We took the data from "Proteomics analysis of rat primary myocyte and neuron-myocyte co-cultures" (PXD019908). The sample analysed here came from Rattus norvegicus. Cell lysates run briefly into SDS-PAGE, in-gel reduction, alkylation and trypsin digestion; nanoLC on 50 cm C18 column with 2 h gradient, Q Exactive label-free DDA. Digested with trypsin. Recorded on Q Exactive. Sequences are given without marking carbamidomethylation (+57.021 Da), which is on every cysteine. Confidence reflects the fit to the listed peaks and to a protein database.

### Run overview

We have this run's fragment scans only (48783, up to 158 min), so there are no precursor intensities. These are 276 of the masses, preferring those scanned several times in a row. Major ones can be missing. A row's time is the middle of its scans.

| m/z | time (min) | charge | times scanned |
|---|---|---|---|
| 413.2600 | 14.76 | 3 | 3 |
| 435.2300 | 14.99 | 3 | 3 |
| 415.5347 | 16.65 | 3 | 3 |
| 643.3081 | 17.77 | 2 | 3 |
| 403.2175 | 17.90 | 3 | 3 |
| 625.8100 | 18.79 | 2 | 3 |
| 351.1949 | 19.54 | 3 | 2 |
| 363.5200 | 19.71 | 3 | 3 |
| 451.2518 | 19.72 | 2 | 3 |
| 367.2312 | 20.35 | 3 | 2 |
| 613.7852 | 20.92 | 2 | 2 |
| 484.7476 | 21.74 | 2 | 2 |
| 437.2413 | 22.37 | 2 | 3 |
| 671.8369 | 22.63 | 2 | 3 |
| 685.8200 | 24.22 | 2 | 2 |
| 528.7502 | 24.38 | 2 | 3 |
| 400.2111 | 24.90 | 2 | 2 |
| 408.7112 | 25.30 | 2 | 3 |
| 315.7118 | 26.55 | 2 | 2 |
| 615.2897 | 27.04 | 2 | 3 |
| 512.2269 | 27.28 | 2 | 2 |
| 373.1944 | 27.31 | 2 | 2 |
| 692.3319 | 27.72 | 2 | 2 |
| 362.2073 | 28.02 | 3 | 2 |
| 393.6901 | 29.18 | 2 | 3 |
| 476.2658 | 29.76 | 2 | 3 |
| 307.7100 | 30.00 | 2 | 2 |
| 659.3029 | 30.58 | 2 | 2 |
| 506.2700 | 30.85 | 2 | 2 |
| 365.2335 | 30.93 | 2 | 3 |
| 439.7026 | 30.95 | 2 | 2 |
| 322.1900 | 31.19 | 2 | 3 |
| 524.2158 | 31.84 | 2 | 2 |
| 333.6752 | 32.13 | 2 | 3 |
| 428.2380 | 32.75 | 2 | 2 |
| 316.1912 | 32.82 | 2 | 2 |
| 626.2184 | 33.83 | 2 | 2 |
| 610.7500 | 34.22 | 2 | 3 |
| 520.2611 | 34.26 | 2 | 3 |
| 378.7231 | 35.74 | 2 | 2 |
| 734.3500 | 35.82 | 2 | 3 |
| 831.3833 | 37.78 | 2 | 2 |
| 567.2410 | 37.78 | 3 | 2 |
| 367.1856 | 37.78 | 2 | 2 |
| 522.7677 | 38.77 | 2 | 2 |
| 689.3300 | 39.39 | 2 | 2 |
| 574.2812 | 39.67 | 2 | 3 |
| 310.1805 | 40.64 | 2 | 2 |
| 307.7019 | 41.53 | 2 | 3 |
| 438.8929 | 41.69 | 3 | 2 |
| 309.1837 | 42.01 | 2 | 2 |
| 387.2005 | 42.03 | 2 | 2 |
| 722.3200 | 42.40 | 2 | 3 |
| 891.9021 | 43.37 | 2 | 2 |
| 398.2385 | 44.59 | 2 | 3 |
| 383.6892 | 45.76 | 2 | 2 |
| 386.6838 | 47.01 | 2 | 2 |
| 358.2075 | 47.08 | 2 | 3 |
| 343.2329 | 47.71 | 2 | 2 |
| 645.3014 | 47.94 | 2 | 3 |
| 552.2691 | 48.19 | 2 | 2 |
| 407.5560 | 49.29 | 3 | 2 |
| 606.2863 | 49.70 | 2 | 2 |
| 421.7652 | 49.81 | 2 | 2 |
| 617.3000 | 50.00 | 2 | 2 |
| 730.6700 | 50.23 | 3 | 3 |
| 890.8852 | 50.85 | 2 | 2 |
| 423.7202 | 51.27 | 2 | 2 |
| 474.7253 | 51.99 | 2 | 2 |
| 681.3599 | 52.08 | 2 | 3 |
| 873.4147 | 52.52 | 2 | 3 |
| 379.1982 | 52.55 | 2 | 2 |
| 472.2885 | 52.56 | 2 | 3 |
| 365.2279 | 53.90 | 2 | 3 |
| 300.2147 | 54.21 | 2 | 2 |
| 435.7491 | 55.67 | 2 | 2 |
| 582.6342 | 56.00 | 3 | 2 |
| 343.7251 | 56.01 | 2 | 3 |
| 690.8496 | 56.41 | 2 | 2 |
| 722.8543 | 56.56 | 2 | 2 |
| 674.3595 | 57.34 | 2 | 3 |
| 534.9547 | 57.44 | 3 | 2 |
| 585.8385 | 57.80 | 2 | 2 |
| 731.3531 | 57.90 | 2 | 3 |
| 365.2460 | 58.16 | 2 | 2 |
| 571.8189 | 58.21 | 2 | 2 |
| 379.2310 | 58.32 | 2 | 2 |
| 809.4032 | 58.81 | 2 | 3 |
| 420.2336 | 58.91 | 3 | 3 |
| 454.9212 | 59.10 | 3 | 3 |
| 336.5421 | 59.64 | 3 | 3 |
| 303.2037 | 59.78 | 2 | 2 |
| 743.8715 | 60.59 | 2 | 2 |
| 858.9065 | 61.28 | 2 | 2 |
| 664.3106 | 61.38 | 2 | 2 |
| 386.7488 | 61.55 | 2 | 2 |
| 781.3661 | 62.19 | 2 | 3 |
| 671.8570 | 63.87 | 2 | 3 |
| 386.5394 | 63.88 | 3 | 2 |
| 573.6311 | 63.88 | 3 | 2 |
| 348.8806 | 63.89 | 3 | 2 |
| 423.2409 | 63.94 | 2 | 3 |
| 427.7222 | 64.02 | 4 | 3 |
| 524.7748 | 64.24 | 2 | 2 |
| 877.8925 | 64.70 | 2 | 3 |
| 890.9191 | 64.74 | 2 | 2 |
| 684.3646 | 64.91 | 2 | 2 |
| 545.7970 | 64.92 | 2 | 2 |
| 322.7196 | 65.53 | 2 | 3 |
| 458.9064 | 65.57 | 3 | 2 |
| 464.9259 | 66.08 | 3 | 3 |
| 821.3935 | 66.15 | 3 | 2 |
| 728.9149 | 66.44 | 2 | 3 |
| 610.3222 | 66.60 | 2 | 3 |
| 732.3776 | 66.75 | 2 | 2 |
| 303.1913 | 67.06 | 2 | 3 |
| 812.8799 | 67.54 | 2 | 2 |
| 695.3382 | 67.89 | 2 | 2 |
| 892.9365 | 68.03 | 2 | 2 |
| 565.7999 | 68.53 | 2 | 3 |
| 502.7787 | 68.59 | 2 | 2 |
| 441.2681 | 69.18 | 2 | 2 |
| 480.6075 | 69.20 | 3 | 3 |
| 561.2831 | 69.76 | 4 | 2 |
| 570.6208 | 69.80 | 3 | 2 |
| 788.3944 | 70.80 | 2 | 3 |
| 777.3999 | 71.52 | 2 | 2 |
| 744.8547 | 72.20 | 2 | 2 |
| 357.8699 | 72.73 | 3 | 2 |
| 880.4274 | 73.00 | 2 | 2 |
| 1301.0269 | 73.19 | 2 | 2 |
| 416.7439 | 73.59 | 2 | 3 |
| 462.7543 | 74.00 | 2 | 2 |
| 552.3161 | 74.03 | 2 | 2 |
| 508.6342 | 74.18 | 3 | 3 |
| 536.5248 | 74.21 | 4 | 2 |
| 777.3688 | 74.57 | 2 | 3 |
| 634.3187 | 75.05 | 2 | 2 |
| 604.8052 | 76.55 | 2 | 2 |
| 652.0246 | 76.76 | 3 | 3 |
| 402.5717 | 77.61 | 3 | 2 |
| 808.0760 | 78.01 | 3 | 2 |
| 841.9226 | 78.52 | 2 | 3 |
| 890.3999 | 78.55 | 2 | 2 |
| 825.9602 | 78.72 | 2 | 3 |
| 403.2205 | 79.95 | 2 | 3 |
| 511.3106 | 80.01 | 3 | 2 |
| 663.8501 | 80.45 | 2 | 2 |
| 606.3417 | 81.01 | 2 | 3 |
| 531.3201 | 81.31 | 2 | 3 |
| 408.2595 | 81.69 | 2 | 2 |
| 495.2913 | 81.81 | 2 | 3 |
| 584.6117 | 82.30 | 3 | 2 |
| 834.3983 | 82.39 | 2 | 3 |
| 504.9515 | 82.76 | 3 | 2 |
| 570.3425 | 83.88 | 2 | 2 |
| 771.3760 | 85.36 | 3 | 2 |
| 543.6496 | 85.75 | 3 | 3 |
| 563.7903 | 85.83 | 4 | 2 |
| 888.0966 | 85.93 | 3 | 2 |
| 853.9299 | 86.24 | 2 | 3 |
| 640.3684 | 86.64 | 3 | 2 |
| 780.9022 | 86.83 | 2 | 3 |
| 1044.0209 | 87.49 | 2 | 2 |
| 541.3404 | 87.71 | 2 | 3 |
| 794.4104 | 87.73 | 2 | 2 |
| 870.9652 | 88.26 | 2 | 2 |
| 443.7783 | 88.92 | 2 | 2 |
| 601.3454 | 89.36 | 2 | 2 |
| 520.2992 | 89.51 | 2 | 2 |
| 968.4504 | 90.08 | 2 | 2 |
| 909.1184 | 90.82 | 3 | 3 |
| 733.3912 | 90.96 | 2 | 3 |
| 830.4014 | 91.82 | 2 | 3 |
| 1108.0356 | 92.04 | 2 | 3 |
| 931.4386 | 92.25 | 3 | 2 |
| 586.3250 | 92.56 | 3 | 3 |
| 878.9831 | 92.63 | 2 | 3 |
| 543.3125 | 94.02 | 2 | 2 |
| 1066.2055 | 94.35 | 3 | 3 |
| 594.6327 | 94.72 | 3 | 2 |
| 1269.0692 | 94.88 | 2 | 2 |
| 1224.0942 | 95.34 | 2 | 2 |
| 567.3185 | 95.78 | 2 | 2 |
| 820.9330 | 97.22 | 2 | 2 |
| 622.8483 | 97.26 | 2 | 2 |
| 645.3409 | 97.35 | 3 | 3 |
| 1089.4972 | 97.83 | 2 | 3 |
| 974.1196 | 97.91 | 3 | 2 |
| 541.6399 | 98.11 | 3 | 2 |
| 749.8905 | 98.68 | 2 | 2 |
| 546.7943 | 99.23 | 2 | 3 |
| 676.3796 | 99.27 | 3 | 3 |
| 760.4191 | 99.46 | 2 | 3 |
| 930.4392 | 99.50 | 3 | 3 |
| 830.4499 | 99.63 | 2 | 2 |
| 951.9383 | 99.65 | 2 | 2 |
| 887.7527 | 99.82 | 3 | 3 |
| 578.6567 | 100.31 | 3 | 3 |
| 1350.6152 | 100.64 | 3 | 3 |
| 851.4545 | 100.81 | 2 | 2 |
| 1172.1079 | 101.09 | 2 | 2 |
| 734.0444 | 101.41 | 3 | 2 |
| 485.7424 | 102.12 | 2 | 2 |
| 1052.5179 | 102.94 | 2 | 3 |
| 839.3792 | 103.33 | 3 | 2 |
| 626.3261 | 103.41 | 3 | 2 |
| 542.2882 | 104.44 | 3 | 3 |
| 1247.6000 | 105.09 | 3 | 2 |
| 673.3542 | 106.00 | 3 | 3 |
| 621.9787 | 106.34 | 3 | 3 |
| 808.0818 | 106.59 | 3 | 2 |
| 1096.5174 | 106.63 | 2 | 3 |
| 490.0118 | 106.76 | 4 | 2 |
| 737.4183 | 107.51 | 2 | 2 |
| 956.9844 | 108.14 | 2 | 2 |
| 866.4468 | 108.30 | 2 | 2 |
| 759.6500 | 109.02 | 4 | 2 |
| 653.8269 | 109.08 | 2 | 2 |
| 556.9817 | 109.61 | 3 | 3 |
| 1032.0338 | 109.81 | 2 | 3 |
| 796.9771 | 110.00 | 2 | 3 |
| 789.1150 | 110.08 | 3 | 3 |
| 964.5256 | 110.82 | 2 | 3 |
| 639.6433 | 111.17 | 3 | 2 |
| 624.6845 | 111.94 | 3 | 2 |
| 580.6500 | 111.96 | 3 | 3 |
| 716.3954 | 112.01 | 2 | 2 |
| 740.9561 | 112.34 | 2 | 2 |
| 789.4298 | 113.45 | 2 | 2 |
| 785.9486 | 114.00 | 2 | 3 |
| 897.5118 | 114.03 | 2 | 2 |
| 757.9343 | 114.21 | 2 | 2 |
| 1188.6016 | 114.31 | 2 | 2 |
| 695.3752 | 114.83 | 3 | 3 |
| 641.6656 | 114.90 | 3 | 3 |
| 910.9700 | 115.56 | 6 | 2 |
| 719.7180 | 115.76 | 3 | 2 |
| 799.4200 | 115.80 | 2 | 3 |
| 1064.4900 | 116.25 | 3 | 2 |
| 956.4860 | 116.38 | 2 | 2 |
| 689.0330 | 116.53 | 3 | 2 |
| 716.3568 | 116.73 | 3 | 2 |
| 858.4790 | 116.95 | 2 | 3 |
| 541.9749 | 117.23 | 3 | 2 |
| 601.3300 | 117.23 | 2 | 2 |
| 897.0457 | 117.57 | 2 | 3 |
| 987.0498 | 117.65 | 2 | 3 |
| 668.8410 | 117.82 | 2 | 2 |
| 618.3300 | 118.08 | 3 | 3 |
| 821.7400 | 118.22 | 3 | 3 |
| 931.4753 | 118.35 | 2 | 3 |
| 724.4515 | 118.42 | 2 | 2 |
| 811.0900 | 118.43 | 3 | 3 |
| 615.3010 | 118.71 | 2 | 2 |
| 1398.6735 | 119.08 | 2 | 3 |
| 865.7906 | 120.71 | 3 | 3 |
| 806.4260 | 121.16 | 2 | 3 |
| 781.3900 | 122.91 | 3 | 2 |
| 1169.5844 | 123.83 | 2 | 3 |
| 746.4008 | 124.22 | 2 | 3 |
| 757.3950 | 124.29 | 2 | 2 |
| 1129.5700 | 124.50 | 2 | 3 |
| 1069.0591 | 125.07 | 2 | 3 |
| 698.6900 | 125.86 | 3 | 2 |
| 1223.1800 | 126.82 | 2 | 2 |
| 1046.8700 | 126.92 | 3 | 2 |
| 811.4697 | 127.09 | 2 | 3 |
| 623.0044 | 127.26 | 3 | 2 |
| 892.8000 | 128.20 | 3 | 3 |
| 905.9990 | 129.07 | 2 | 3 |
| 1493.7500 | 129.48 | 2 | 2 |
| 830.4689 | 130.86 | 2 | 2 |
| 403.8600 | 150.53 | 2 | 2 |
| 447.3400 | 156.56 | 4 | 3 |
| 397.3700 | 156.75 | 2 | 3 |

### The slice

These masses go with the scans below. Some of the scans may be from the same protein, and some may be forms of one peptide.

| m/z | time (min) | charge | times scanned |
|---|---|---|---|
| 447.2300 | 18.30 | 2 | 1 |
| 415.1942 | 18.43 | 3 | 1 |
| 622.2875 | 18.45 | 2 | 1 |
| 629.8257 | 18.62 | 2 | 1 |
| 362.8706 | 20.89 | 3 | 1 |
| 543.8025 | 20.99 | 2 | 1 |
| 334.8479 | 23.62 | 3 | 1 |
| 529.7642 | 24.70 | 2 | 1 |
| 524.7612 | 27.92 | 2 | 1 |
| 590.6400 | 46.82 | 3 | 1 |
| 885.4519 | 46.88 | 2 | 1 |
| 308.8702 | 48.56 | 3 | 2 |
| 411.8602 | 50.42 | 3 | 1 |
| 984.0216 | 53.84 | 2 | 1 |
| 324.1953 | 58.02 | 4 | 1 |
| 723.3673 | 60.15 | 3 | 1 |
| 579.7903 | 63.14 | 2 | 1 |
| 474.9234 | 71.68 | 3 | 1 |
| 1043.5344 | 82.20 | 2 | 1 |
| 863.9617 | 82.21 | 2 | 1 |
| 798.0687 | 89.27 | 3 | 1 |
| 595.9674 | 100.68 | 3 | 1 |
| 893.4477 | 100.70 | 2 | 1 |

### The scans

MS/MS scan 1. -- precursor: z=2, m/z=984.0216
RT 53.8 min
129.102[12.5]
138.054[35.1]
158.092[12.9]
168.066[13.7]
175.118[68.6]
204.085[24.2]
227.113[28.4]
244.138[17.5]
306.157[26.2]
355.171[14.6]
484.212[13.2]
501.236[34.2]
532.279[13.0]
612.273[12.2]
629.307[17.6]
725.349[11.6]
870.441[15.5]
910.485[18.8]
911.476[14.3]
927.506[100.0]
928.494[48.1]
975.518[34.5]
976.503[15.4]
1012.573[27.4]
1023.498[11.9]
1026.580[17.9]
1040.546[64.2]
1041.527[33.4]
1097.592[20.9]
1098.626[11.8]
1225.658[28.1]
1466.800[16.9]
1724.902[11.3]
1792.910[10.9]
Ions assigned: y1 +R (175.118), y5 (532.279), y9 (927.506), y10 +V (1026.580), y11 +A (1097.592), y12 +Q (1225.658), y14 +QI (1466.800), b2 +SR (244.138), b4 +QE (501.236), b5 +Q (629.307), b7 +IQ (870.441), b9 +AV (1040.546), b17 (1792.910), y1-NH3 (158.092), y9-NH3 (910.485), b2-NH3 (227.113), b3-NH3 (355.171), b4-NH3 (484.212), b5-NH3 (612.273), b6-NH3 (725.349), b9-NH3 (1023.498), prec-NH3²⁺ (975.518)
Best candidate: SRQEQIQAVPIANSQAAR
Posterior probability: 99%

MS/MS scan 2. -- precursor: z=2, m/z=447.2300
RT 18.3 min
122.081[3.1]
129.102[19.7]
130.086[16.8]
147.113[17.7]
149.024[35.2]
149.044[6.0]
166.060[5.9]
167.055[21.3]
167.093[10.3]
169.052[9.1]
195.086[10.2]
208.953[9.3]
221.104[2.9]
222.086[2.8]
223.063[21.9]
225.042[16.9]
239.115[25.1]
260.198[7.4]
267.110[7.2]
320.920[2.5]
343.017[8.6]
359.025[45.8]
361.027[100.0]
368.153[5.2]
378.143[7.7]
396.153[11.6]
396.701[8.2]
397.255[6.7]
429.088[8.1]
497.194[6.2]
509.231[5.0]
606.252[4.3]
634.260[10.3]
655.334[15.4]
Ions assigned: y1 +K (147.113), y2 +L (260.198), y3 +H (397.255), y5 +EE (655.334), y6²⁺ +H (396.701), b2 +TH (239.115), b3 +E (368.153), b4 +E (497.194), b5 +H (634.260), y1-H2O (129.102), y1-NH3 (130.086), b2-H2O (221.104), int(HEE-H2O) (378.143), int(HEE) (396.153)
Best candidate: THEEHLK
Posterior probability: 99%

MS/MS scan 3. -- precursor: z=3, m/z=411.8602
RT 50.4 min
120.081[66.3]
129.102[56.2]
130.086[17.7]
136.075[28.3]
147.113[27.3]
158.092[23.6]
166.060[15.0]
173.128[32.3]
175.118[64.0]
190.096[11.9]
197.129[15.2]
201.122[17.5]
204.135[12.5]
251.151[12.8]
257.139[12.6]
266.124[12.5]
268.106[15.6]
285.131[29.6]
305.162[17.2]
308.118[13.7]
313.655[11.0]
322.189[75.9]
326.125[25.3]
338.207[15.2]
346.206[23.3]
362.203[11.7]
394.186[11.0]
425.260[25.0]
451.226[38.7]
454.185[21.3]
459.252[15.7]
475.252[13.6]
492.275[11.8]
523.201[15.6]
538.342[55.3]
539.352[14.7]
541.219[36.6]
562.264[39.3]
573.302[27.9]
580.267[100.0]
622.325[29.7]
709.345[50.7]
Ions assigned: y1 +R (175.118), y2 +F (322.189), y3 +E (451.226), y4 +E (580.267), b3 +GMH (326.125), b4 +Q (454.185), b5 +S (541.219), y1-NH3 (158.092), y2-NH3 (305.162), y4-H2O (562.264), b3-H2O (308.118), b5-H2O (523.201), int(SI-CO) (173.128), int(SI) (201.122), int(HQ) (266.124), immonium F (120.081)
Best candidate: GMHQSIEEFR
Posterior probability: 99%

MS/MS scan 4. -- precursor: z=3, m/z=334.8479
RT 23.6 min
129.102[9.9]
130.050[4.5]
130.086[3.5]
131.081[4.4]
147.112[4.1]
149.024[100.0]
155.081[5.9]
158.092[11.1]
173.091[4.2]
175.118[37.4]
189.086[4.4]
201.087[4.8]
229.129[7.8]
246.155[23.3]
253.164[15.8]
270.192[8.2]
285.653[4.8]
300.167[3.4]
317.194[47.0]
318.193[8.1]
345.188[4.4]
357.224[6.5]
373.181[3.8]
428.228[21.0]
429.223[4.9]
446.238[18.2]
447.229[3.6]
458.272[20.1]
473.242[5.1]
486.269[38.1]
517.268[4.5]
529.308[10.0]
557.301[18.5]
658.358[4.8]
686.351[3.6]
Ions assigned: y1 +R (175.118), y2 +A (246.155), y3 +A (317.194), y4 +E (446.238), y5 +A (517.268), b2 +LR (270.192), b3 +S (357.224), b4 +E (486.269), b5 +A (557.301), b6 +E (686.351), y1-NH3 (158.092), y2-NH3 (229.129), y3-NH3 (300.167), y4-H2O (428.228), b2-NH3 (253.164), a4 (458.272), a5 (529.308), int(EA-CO) (173.091), int(EA) (201.087), int(RSE) (373.181)
Best candidate: LRSEAEAAR
Posterior probability: 99%

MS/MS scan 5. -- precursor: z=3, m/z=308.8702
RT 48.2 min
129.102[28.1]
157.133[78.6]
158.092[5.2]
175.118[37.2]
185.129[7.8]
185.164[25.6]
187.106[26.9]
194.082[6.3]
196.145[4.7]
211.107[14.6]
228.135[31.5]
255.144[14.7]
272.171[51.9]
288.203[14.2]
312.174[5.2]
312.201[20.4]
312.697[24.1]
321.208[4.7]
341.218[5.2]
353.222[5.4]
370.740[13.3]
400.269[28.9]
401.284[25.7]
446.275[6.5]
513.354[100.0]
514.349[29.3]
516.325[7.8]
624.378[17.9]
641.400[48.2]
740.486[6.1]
Ions assigned: y1 +R (175.118), y2 +P (272.171), y3 +K (400.269), y4 +L (513.354), y5 +Q (641.400), y5²⁺ (321.208), y6 +V (740.486), y6²⁺ (370.740), b2 +AI (185.129), y1-NH3 (158.092), y2-NH3 (255.144), y5-NH3 (624.378), y5-NH3²⁺ (312.697), a2 (157.133), int(VQ) (228.135), int(IVQ) (341.218)
Best candidate: AIVQLKPR
Posterior probability: 99%

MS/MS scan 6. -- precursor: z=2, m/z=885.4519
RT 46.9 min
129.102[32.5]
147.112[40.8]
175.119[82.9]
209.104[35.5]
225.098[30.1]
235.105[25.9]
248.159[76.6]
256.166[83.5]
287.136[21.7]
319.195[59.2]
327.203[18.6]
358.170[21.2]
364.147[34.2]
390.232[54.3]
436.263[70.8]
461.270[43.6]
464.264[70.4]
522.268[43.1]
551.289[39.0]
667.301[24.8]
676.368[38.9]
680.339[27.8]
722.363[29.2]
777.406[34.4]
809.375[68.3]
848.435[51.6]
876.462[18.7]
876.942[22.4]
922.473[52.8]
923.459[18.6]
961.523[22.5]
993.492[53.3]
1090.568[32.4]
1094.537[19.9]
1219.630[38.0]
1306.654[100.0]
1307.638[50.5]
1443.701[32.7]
Ions assigned: y1 +K (147.112), y2 +T (248.159), y3 +A (319.195), y4 +A (390.232), y5 +A (461.270), y7 +SQ (676.368), y8 +T (777.406), y9 +A (848.435), y10 +I (961.523), y11 +E (1090.568), y12 +E (1219.630), y13 +S (1306.654), y14 +H (1443.701), y14²⁺ (722.363), b3 +AAL (256.166), b4 +A (327.203), b5 +H (464.264), b6 +S (551.289), b7 +E (680.339), b8 +E (809.375), b9 +I (922.473), b10 +A (993.492), b11 +T (1094.537), y1-H2O (129.102), a5 (436.263), prec-H2O²⁺ (876.462), prec-NH3²⁺ (876.942), int(AH) (209.104), int(HS) (225.098), int(SQA) (287.136), int(SQAA) (358.170)
Best candidate: AALAHSEEIATSQAAATK
Posterior probability: 99%

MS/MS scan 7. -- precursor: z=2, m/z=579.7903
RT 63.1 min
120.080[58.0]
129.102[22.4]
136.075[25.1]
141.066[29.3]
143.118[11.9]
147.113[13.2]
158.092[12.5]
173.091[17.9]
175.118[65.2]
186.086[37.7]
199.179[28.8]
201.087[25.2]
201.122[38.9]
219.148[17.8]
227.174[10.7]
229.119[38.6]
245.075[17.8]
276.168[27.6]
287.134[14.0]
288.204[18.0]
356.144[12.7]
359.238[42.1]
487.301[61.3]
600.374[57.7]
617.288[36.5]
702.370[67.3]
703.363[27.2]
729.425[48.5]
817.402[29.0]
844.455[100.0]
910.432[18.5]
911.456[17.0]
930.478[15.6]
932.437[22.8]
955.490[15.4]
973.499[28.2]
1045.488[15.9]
Ions assigned: y1 +R (175.118), y2 +L (288.204), y3 +A (359.238), y4 +Q (487.301), y5 +L (600.374), y6 +E (729.425), y7 +D (844.455), y8 +E (973.499), b3 +GGA (186.086), y8-H2O (955.490), a3 (158.092), int(AE-CO) (173.091), int(AE) (201.087), int(ED) (245.075)
Best candidate: GGAEDELQALR
Posterior probability: 99%

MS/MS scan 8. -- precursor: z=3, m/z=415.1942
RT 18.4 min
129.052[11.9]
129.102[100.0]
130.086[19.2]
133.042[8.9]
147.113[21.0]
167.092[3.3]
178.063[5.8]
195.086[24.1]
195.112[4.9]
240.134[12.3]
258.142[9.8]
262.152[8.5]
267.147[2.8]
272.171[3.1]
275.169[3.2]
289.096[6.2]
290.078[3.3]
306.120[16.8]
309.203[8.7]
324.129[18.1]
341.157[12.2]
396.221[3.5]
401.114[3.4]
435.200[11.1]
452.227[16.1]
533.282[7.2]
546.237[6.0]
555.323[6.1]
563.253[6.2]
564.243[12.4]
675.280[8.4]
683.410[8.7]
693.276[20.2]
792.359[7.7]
Ions assigned: y1 +K (147.113), y2 +Q (275.169), y3 +C (435.200), y4 +E (564.243), y5 +E (693.276), y6 +V (792.359), b2 +HG (195.086), b3 +E (324.129), b4 +K (452.227), y1-H2O (129.102), y1-NH3 (130.086), y2-NH3 (258.142), y4-H2O (546.237), y5-H2O (675.280), b3-H2O (306.120), b5-H2O (533.282), b5-H2O²⁺ (267.147), a2 (167.092), int(CQ) (289.096), int(EC) (290.078), immonium C(cam) (133.042)
Best candidate: HGEKVEECQK
Posterior probability: 99%

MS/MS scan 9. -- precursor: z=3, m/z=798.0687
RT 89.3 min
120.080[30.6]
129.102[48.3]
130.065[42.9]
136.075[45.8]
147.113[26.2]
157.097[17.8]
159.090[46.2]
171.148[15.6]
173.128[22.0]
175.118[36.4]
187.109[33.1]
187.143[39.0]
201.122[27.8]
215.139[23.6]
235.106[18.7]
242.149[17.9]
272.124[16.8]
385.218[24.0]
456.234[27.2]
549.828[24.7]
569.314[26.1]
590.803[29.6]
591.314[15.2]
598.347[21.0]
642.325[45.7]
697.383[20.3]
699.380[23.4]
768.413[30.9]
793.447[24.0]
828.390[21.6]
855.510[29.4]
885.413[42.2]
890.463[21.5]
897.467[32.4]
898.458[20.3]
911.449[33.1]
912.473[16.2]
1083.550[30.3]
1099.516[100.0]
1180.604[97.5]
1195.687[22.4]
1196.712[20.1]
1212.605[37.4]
Ions assigned: y1 +R (175.118), y4 +GSH (456.234), y5 +L (569.314), y6 +Q (697.383), y7 +A (768.413), y8 +E (897.467), y10 +SV (1083.550), y11 +P (1180.604), y11²⁺ (590.803), b3 +RID (385.218), b6 +GAE (642.325), b7 +W (828.390), b8 +G (885.413), b10 +VD (1099.516), b11 +L (1212.605), int(GV-CO) (129.102), int(GV) (157.097), int(SV) (187.109), int(QL) (242.149), int(GVD) (272.124), immonium W (159.090)
Best candidate: RIDGAEWGVDLPSVEAQLGSHR
Posterior probability: 99%

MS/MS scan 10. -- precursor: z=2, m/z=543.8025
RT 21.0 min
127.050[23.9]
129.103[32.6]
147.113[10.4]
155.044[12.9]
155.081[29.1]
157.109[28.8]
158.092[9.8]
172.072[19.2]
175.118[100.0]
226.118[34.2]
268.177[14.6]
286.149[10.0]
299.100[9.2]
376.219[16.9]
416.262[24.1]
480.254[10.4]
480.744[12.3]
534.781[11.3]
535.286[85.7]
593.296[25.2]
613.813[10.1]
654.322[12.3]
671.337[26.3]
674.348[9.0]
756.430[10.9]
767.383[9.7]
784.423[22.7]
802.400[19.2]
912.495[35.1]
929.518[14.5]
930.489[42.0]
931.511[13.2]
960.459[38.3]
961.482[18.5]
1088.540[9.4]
Ions assigned: y1 +R (175.118), y3 +LQ (416.262), y5 +EE (674.348), y6 +Q (802.400), y7 +K (930.489), b5 (671.337), b6 +L (784.423), b7 +Q (912.495), y1-H2O (157.109), y1-NH3 (158.092), y2-NH3 (286.149), b2-NH3 (268.177), b5-NH3 (654.322), a6 (756.430), prec-NH3²⁺ (535.286)
Best candidate: RKQEELQR
Posterior probability: 99%

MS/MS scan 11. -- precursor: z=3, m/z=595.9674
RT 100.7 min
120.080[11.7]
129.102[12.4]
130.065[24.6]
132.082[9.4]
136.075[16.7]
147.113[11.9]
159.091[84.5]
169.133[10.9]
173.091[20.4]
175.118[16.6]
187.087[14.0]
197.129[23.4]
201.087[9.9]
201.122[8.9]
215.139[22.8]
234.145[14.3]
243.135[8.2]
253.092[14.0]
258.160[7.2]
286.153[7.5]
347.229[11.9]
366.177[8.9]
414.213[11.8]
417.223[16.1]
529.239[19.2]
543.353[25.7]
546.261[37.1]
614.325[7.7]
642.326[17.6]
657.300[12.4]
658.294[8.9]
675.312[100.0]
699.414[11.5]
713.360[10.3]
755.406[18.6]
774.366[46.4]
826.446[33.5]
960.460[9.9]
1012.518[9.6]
Ions assigned: y1 +R (175.118), y3 +NQ (417.223), y4 +E (546.261), y5 +E (675.312), y6 +V (774.366), y7 +W (960.460), b3 +YLH (414.213), b4 +D (529.239), b5 +L (642.326), b6 +L (755.406), b7 +A (826.446), b8 +W (1012.518), y2-NH3 (286.153), y5-H2O (657.300), a5 (614.325), int(HD) (253.092), int(LHD) (366.177), immonium Y (136.075), immonium W (159.091)
Best candidate: YLHDLLAWVEENQR
Posterior probability: 99%

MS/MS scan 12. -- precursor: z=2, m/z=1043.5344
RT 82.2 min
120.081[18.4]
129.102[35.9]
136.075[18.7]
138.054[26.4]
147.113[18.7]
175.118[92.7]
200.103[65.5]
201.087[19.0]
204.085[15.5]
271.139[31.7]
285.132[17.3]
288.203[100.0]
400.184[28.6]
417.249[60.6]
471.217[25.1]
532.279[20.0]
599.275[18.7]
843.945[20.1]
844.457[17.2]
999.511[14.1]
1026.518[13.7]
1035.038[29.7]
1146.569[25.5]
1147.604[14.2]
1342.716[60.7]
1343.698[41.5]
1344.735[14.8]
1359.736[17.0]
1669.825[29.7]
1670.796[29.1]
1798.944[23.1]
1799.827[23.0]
Ions assigned: y1 +R (175.118), y2 +L (288.203), y3 +E (417.249), y4 +D (532.279), y11 (1359.736), y14²⁺ +AQQ (843.945), b2 +AQ (200.103), b3 +A (271.139), b4 +E (400.184), b5 +A (471.217), b6 +Q (599.275), b15 (1669.825), y8-NH3 (999.511), y9-NH3 (1146.569), y11-NH3 (1342.716), prec-NH3²⁺ (1035.038), int(AE) (201.087), immonium F (120.081)
Best candidate: AQAEAQQPVFNTLRDELR
Posterior probability: 99%

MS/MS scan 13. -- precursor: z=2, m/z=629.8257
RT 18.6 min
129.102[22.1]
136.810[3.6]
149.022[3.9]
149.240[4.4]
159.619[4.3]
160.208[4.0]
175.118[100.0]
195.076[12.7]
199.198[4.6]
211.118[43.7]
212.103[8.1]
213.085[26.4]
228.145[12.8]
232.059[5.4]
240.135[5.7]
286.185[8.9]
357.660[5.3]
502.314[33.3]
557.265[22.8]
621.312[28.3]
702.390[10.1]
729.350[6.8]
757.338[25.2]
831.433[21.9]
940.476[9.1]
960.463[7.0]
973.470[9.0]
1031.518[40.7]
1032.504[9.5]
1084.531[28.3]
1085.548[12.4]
Ions assigned: y1 +R (175.118), y4 +AQK (502.314), y6 +AE (702.390), y7 +E (831.433), y8 +E (960.463), y9 +A (1031.518), b2 +AR (228.145), b5 +AEE (557.265), b7 +AE (757.338), b10 +AQK (1084.531), y2-NH3 (286.185), b2-NH3 (211.118), a7 (729.350), prec-NH3²⁺ (621.312)
Best candidate: ARAEEAEAQKR
Posterior probability: 99%

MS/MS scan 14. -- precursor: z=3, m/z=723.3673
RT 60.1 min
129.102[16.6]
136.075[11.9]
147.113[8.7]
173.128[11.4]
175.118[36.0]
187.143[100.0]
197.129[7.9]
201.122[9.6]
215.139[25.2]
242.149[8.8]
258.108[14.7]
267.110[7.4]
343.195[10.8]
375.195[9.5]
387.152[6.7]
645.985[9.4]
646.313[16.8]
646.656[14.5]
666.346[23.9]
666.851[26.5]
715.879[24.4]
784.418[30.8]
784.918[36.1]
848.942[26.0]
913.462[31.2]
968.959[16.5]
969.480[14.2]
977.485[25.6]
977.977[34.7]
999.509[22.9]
Ions assigned: y1 +R (175.118), y3 +AE (375.195), y11²⁺ (666.346), y12²⁺ +V (715.879), y13²⁺ +H (784.418), y14²⁺ +E (848.942), y15²⁺ +E (913.462), y16²⁺ +Q (977.485), b2 +TL (215.139), b3 +Q (343.195), y16-NH3²⁺ (968.959), b2-H2O (197.129), a2 (187.143), int(VT-CO) (173.128), int(VT) (201.122), int(LQ) (242.149), int(QE) (258.108), int(EH) (267.110), int(QEE) (387.152), y11²⁺ iso1 (666.851), y13²⁺ iso1 (784.918)
Best candidate: TLQEEHVTVTQLREEAER
Posterior probability: 90%

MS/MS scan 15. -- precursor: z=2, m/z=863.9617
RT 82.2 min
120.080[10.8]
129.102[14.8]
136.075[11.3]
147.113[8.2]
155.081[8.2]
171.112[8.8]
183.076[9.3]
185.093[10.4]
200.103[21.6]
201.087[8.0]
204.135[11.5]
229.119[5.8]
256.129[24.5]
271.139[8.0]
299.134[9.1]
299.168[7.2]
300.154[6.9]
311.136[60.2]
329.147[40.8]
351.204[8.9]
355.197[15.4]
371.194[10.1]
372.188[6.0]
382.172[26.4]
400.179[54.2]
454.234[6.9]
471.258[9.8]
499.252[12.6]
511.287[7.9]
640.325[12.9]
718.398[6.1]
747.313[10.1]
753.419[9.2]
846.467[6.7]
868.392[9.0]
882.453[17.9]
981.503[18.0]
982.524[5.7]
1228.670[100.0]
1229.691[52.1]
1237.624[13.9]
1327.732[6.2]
Ions assigned: y1 +K (147.113), y6 (718.398), y7 +Q (846.467), y11 (1228.670), y12 +V (1327.732), b2 +EA (201.087), b3 +Q (329.147), b4 +A (400.179), b5 +V (499.252), y1-H2O (129.102), b2-H2O (183.076), b3-H2O (311.136), b4-H2O (382.172), a4 (372.188), a5 (471.258), int(AV) (171.112), int(AQ) (200.103), int(EV) (229.119), int(AQA) (271.139), int(LQE) (371.194), int(PATLQ) (511.287)
Best candidate: EAQAVPATLQELEVTK
Posterior probability: 90%

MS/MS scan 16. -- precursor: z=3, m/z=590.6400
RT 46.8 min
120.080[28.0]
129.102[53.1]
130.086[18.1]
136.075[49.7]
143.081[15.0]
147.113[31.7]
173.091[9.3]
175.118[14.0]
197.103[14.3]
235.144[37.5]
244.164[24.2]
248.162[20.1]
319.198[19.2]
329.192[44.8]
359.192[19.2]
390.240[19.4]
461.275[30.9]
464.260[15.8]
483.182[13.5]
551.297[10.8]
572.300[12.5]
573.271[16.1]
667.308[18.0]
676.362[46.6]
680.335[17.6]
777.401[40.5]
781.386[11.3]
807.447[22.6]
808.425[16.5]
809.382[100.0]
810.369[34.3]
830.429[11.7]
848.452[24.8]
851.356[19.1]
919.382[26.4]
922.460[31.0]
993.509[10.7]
Same neutral mass as scan 6, in a different charge state and at about the same time. The peaks in common include scan 6's y1, y2, y3, y4, y5, y7, y8 and y9.
Ions assigned: y1 +K (147.113), y2 +T (248.162), y3 +A (319.198), y4 +A (390.240), y5 +A (461.275), y7 +SQ (676.362), y8 +T (777.401), y9 +A (848.452), b2 +AA (143.081), b5 +LAH (464.260), b6 +S (551.297), b7 +E (680.335), b8 +E (809.382), b9 +I (922.460), b10 +A (993.509), y1-H2O (129.102), y1-NH3 (130.086), y6-NH3 (572.300), y9-H2O (830.429), a8 (781.386), int(AT) (173.091), int(HSEE) (483.182)
Best candidate: AALAHSEEIATSQAAATK
Posterior probability: 99%

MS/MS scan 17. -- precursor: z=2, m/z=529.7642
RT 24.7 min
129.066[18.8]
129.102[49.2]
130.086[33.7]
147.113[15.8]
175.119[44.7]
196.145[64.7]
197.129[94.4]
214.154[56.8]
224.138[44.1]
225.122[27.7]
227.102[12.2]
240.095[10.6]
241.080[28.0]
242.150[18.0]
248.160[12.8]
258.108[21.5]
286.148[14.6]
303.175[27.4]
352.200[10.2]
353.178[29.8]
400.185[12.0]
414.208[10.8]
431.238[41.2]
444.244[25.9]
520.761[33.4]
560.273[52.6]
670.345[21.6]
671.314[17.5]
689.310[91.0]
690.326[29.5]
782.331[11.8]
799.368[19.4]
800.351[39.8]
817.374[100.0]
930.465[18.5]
Ions assigned: y1 +R (175.119), y2 +Q (303.175), y3 +Q (431.238), y4 +E (560.273), y5 +E (689.310), y6 +Q (817.374), y7 +L (930.465), b2 +QL (242.150), y2-NH3 (286.148), y3-NH3 (414.208), y5-H2O (671.314), y6-H2O (799.368), y6-NH3 (800.351), y6-H2O²⁺ (400.185), b2-H2O (224.138), b2-NH3 (225.122), b3-H2O (352.200), b3-NH3 (353.178), a2 (214.154), prec-H2O²⁺ (520.761), int(QE-H2O) (240.095), int(QE) (258.108)
Best candidate: QLQEEQQR
Posterior probability: 99%

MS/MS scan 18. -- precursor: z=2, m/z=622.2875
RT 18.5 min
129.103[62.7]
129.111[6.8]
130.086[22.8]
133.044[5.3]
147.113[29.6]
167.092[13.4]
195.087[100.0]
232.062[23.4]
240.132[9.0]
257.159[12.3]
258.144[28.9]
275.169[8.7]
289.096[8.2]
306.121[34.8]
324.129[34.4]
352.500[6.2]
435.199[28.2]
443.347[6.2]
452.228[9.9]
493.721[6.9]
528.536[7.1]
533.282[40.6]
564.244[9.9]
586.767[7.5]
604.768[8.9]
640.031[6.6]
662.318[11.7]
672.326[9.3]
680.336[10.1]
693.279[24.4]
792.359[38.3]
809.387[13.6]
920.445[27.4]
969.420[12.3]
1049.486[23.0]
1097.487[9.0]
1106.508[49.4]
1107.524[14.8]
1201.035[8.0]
Same neutral mass as scan 8, in a different charge state and at about the same time. The peaks in common include scan 8's b3, b4, y1, y2, y3, y4, y5 and y6.
Ions assigned: y1 +K (147.113), y2 +Q (275.169), y3 +C (435.199), y4 +E (564.244), y5 +E (693.279), y6 +V (792.359), y7 +K (920.445), y8 +E (1049.486), y9 +G (1106.508), b2 +HG (195.087), b3 +E (324.129), b4 +K (452.228), b6 +VE (680.336), b7 +E (809.387), b8 +C (969.420), b9 +Q (1097.487), y1-H2O (129.103), y1-NH3 (130.086), y2-H2O (257.159), y2-NH3 (258.144), b3-H2O (306.121), b5-H2O (533.282), b6-H2O (662.318), a2 (167.092), int(CQ) (289.096), immonium C(cam) (133.044)
Best candidate: HGEKVEECQK
Posterior probability: 99%

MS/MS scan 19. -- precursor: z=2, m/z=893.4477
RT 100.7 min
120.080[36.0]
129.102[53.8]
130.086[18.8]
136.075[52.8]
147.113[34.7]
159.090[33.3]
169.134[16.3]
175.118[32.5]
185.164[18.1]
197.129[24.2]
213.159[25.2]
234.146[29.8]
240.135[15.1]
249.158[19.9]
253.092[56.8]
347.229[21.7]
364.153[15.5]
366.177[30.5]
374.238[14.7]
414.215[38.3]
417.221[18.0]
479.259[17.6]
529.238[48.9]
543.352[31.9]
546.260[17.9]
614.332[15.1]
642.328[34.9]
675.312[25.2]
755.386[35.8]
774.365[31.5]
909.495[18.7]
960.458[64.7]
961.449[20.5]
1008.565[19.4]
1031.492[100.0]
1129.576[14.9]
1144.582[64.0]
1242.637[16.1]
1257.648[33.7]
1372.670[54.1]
The same neutral mass as scan 11, at another charge and at about the same time. Recurring here: that scan's b4, b5, y1, y3, y4, y5, y6 and y7.
Ions assigned: y1 +R (175.118), y3 +NQ (417.221), y4 +E (546.260), y5 +E (675.312), y6 +V (774.365), y7 +W (960.458), y8 +A (1031.492), y9 +L (1144.582), y10 +L (1257.648), y11 +D (1372.670), y12²⁺ +H (755.386), b3 +YLH (414.215), b4 +D (529.238), b5 +L (642.328), a2 (249.158), a5 (614.332), int(HD) (253.092), int(LHD) (366.177), int(LHDL) (479.259), immonium Y (136.075), immonium W (159.090)
Best candidate: YLHDLLAWVEENQR
Posterior probability: 99%

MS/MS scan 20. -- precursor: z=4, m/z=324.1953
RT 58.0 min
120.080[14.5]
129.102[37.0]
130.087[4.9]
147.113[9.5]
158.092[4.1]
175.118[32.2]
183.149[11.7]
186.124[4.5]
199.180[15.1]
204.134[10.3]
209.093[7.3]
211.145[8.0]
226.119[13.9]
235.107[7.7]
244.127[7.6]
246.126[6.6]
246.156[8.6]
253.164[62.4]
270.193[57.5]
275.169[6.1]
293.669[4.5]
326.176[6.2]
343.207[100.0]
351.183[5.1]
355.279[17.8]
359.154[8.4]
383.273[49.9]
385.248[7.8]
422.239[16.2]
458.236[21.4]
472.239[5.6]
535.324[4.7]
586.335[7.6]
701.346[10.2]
Ions assigned: y1 +R (175.118), y2 +A (246.156), y3 +P (343.207), y4 +D (458.236), y5 +K (586.335), y5²⁺ (293.669), y6 +D (701.346), y6²⁺ (351.183), b2 +LR (270.193), b3 +L (383.273), y1-NH3 (158.092), y3-NH3 (326.176), b2-NH3 (253.164), a3 (355.279), int(LP-CO) (183.149), int(LP) (211.145), int(DK) (244.127), int(DKD) (359.154), int(LDKD) (472.239)
Best candidate: LRLPLDKDPAR
Posterior probability: 99%

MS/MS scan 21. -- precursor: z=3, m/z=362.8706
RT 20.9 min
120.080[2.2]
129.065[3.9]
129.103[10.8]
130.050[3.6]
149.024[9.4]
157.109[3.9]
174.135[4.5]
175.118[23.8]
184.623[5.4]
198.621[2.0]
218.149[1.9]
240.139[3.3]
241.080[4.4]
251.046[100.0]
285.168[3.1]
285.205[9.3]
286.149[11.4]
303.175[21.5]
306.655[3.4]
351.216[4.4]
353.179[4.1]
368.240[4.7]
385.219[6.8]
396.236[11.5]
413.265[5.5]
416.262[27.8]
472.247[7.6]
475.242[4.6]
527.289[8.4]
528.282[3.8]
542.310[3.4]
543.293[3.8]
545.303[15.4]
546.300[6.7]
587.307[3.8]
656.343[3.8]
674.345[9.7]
The same neutral mass as scan 10, at another charge and at about the same time. Shared peaks include that scan's y1, y3 and y5.
Ions assigned: y1 +R (175.118), y2 +Q (303.175), y3 +L (416.262), y4 +E (545.303), y5 +E (674.345), b2 +RK (285.205), b3 +Q (413.265), b4 +E (542.310), y1-H2O (157.109), y2-H2O (285.168), y2-NH3 (286.149), y4-H2O (527.289), y4-NH3 (528.282), y5-H2O (656.343), b3-NH3 (396.236), b3-NH3²⁺ (198.621)
Best candidate: RKQEELQR
Posterior probability: 99%

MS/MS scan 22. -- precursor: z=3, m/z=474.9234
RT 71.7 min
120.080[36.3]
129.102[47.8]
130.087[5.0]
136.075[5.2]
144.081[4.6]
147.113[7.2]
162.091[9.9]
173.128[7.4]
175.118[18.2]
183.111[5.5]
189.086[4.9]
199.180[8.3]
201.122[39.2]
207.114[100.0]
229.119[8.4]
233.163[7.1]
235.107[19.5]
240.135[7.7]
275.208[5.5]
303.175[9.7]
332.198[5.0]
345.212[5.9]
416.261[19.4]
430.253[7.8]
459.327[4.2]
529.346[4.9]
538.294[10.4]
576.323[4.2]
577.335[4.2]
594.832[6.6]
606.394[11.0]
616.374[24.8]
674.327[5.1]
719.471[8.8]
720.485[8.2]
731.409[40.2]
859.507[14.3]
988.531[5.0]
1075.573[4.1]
Ions assigned: y1 +R (175.118), y2 +Q (303.175), y3 +L (416.261), y4 +L (529.346), y5 +S (616.374), y6 +D (731.409), y7 +K (859.507), y7²⁺ (430.253), y8 +E (988.531), y9 +S (1075.573), y9²⁺ (538.294), y10²⁺ +L (594.832), b2 +SF (235.107), a2 (207.114), int(LS-CO) (173.128), int(LS-H2O) (183.111), int(LS) (201.122), immonium F (120.080)
Best candidate: SFLSEKDSLLQR
Posterior probability: 99%

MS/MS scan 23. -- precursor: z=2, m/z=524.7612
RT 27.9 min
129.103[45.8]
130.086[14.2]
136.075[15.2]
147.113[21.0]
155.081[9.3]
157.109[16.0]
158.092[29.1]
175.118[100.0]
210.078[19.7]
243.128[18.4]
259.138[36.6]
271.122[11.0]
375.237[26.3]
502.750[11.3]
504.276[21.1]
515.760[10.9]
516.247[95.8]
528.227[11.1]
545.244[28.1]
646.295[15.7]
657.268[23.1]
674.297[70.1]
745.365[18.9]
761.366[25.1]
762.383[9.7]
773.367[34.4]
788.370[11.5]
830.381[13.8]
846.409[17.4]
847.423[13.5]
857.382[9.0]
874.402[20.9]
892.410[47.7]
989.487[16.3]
Ions assigned: y1 +R (175.118), y3 +VT (375.237), y4 +E (504.276), y6 +QE (761.366), y7 +M (892.410), b4 (545.244), b5 +E (674.297), b6 +V (773.367), b7 +T (874.402), y1-H2O (157.109), y1-NH3 (158.092), y2-NH3 (259.138), b2-NH3 (271.122), b4-NH3 (528.227), b5-NH3 (657.268), b7-NH3 (857.382), a5 (646.295), a6 (745.365), a7 (846.409), prec-H2O²⁺ (515.760), prec-NH3²⁺ (516.247)
Best candidate: RMQEEVTR
Posterior probability: 99%

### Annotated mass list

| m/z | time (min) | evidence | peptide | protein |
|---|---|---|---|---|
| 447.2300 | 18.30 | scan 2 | THEEHLK | Plec |
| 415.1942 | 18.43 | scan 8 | HGEKVEECQK | Plec |
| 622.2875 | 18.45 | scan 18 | HGEKVEECQK | Plec |
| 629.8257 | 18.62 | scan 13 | ARAEEAEAQKR | Plec |
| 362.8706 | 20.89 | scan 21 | RKQEELQR | Plec |
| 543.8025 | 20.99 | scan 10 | RKQEELQR | Plec |
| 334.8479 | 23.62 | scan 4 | LRSEAEAAR | Plec |
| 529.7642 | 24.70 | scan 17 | QLQEEQQR | Plec |
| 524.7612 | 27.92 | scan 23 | RMQEEVTR | Plec |
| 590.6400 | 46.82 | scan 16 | AALAHSEEIATSQAAATK | Plec |
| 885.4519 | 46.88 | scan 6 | AALAHSEEIATSQAAATK | Plec |
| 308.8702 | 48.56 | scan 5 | AIVQLKPR | Plec |
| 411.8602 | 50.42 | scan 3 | GMHQSIEEFR | Plec |
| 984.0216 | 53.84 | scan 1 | SRQEQIQAVPIANSQAAR | Plec |
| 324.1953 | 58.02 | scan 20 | LRLPLDKDPAR | Plec |
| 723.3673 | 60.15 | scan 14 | TLQEEHVTVTQLREEAER | Plec |
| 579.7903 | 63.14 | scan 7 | GGAEDELQALR | Plec |
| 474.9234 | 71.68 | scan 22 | SFLSEKDSLLQR | Plec |
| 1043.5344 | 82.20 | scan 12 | AQAEAQQPVFNTLRDELR | Plec |
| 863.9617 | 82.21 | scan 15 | EAQAVPATLQELEVTK | Plec |
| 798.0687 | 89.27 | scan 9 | RIDGAEWGVDLPSVEAQLGSHR | Plec |
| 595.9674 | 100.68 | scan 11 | YLHDLLAWVEENQR | Plec |
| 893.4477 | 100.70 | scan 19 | YLHDLLAWVEENQR | Plec |

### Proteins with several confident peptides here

- Scans 1, 2, 3, 4, 5, 6, 7, 8, 9, 10, 11, 12, 13, 14, 15, 16, 17, 18, 19, 20, 21, 22 and 23: 19 peptides of Plectin (Plec, P30427). These scans cover residues 664-709, 930-937, 1147-1157, 1247-1269, 1277-1294, 1368-1385, 1401-1410, 1536-1543, 1609-1630, 1735-1752, 2219-2227, 2634-2645, 2669-2676, 2708-2715 and 2747-2764 of its 4687 residues.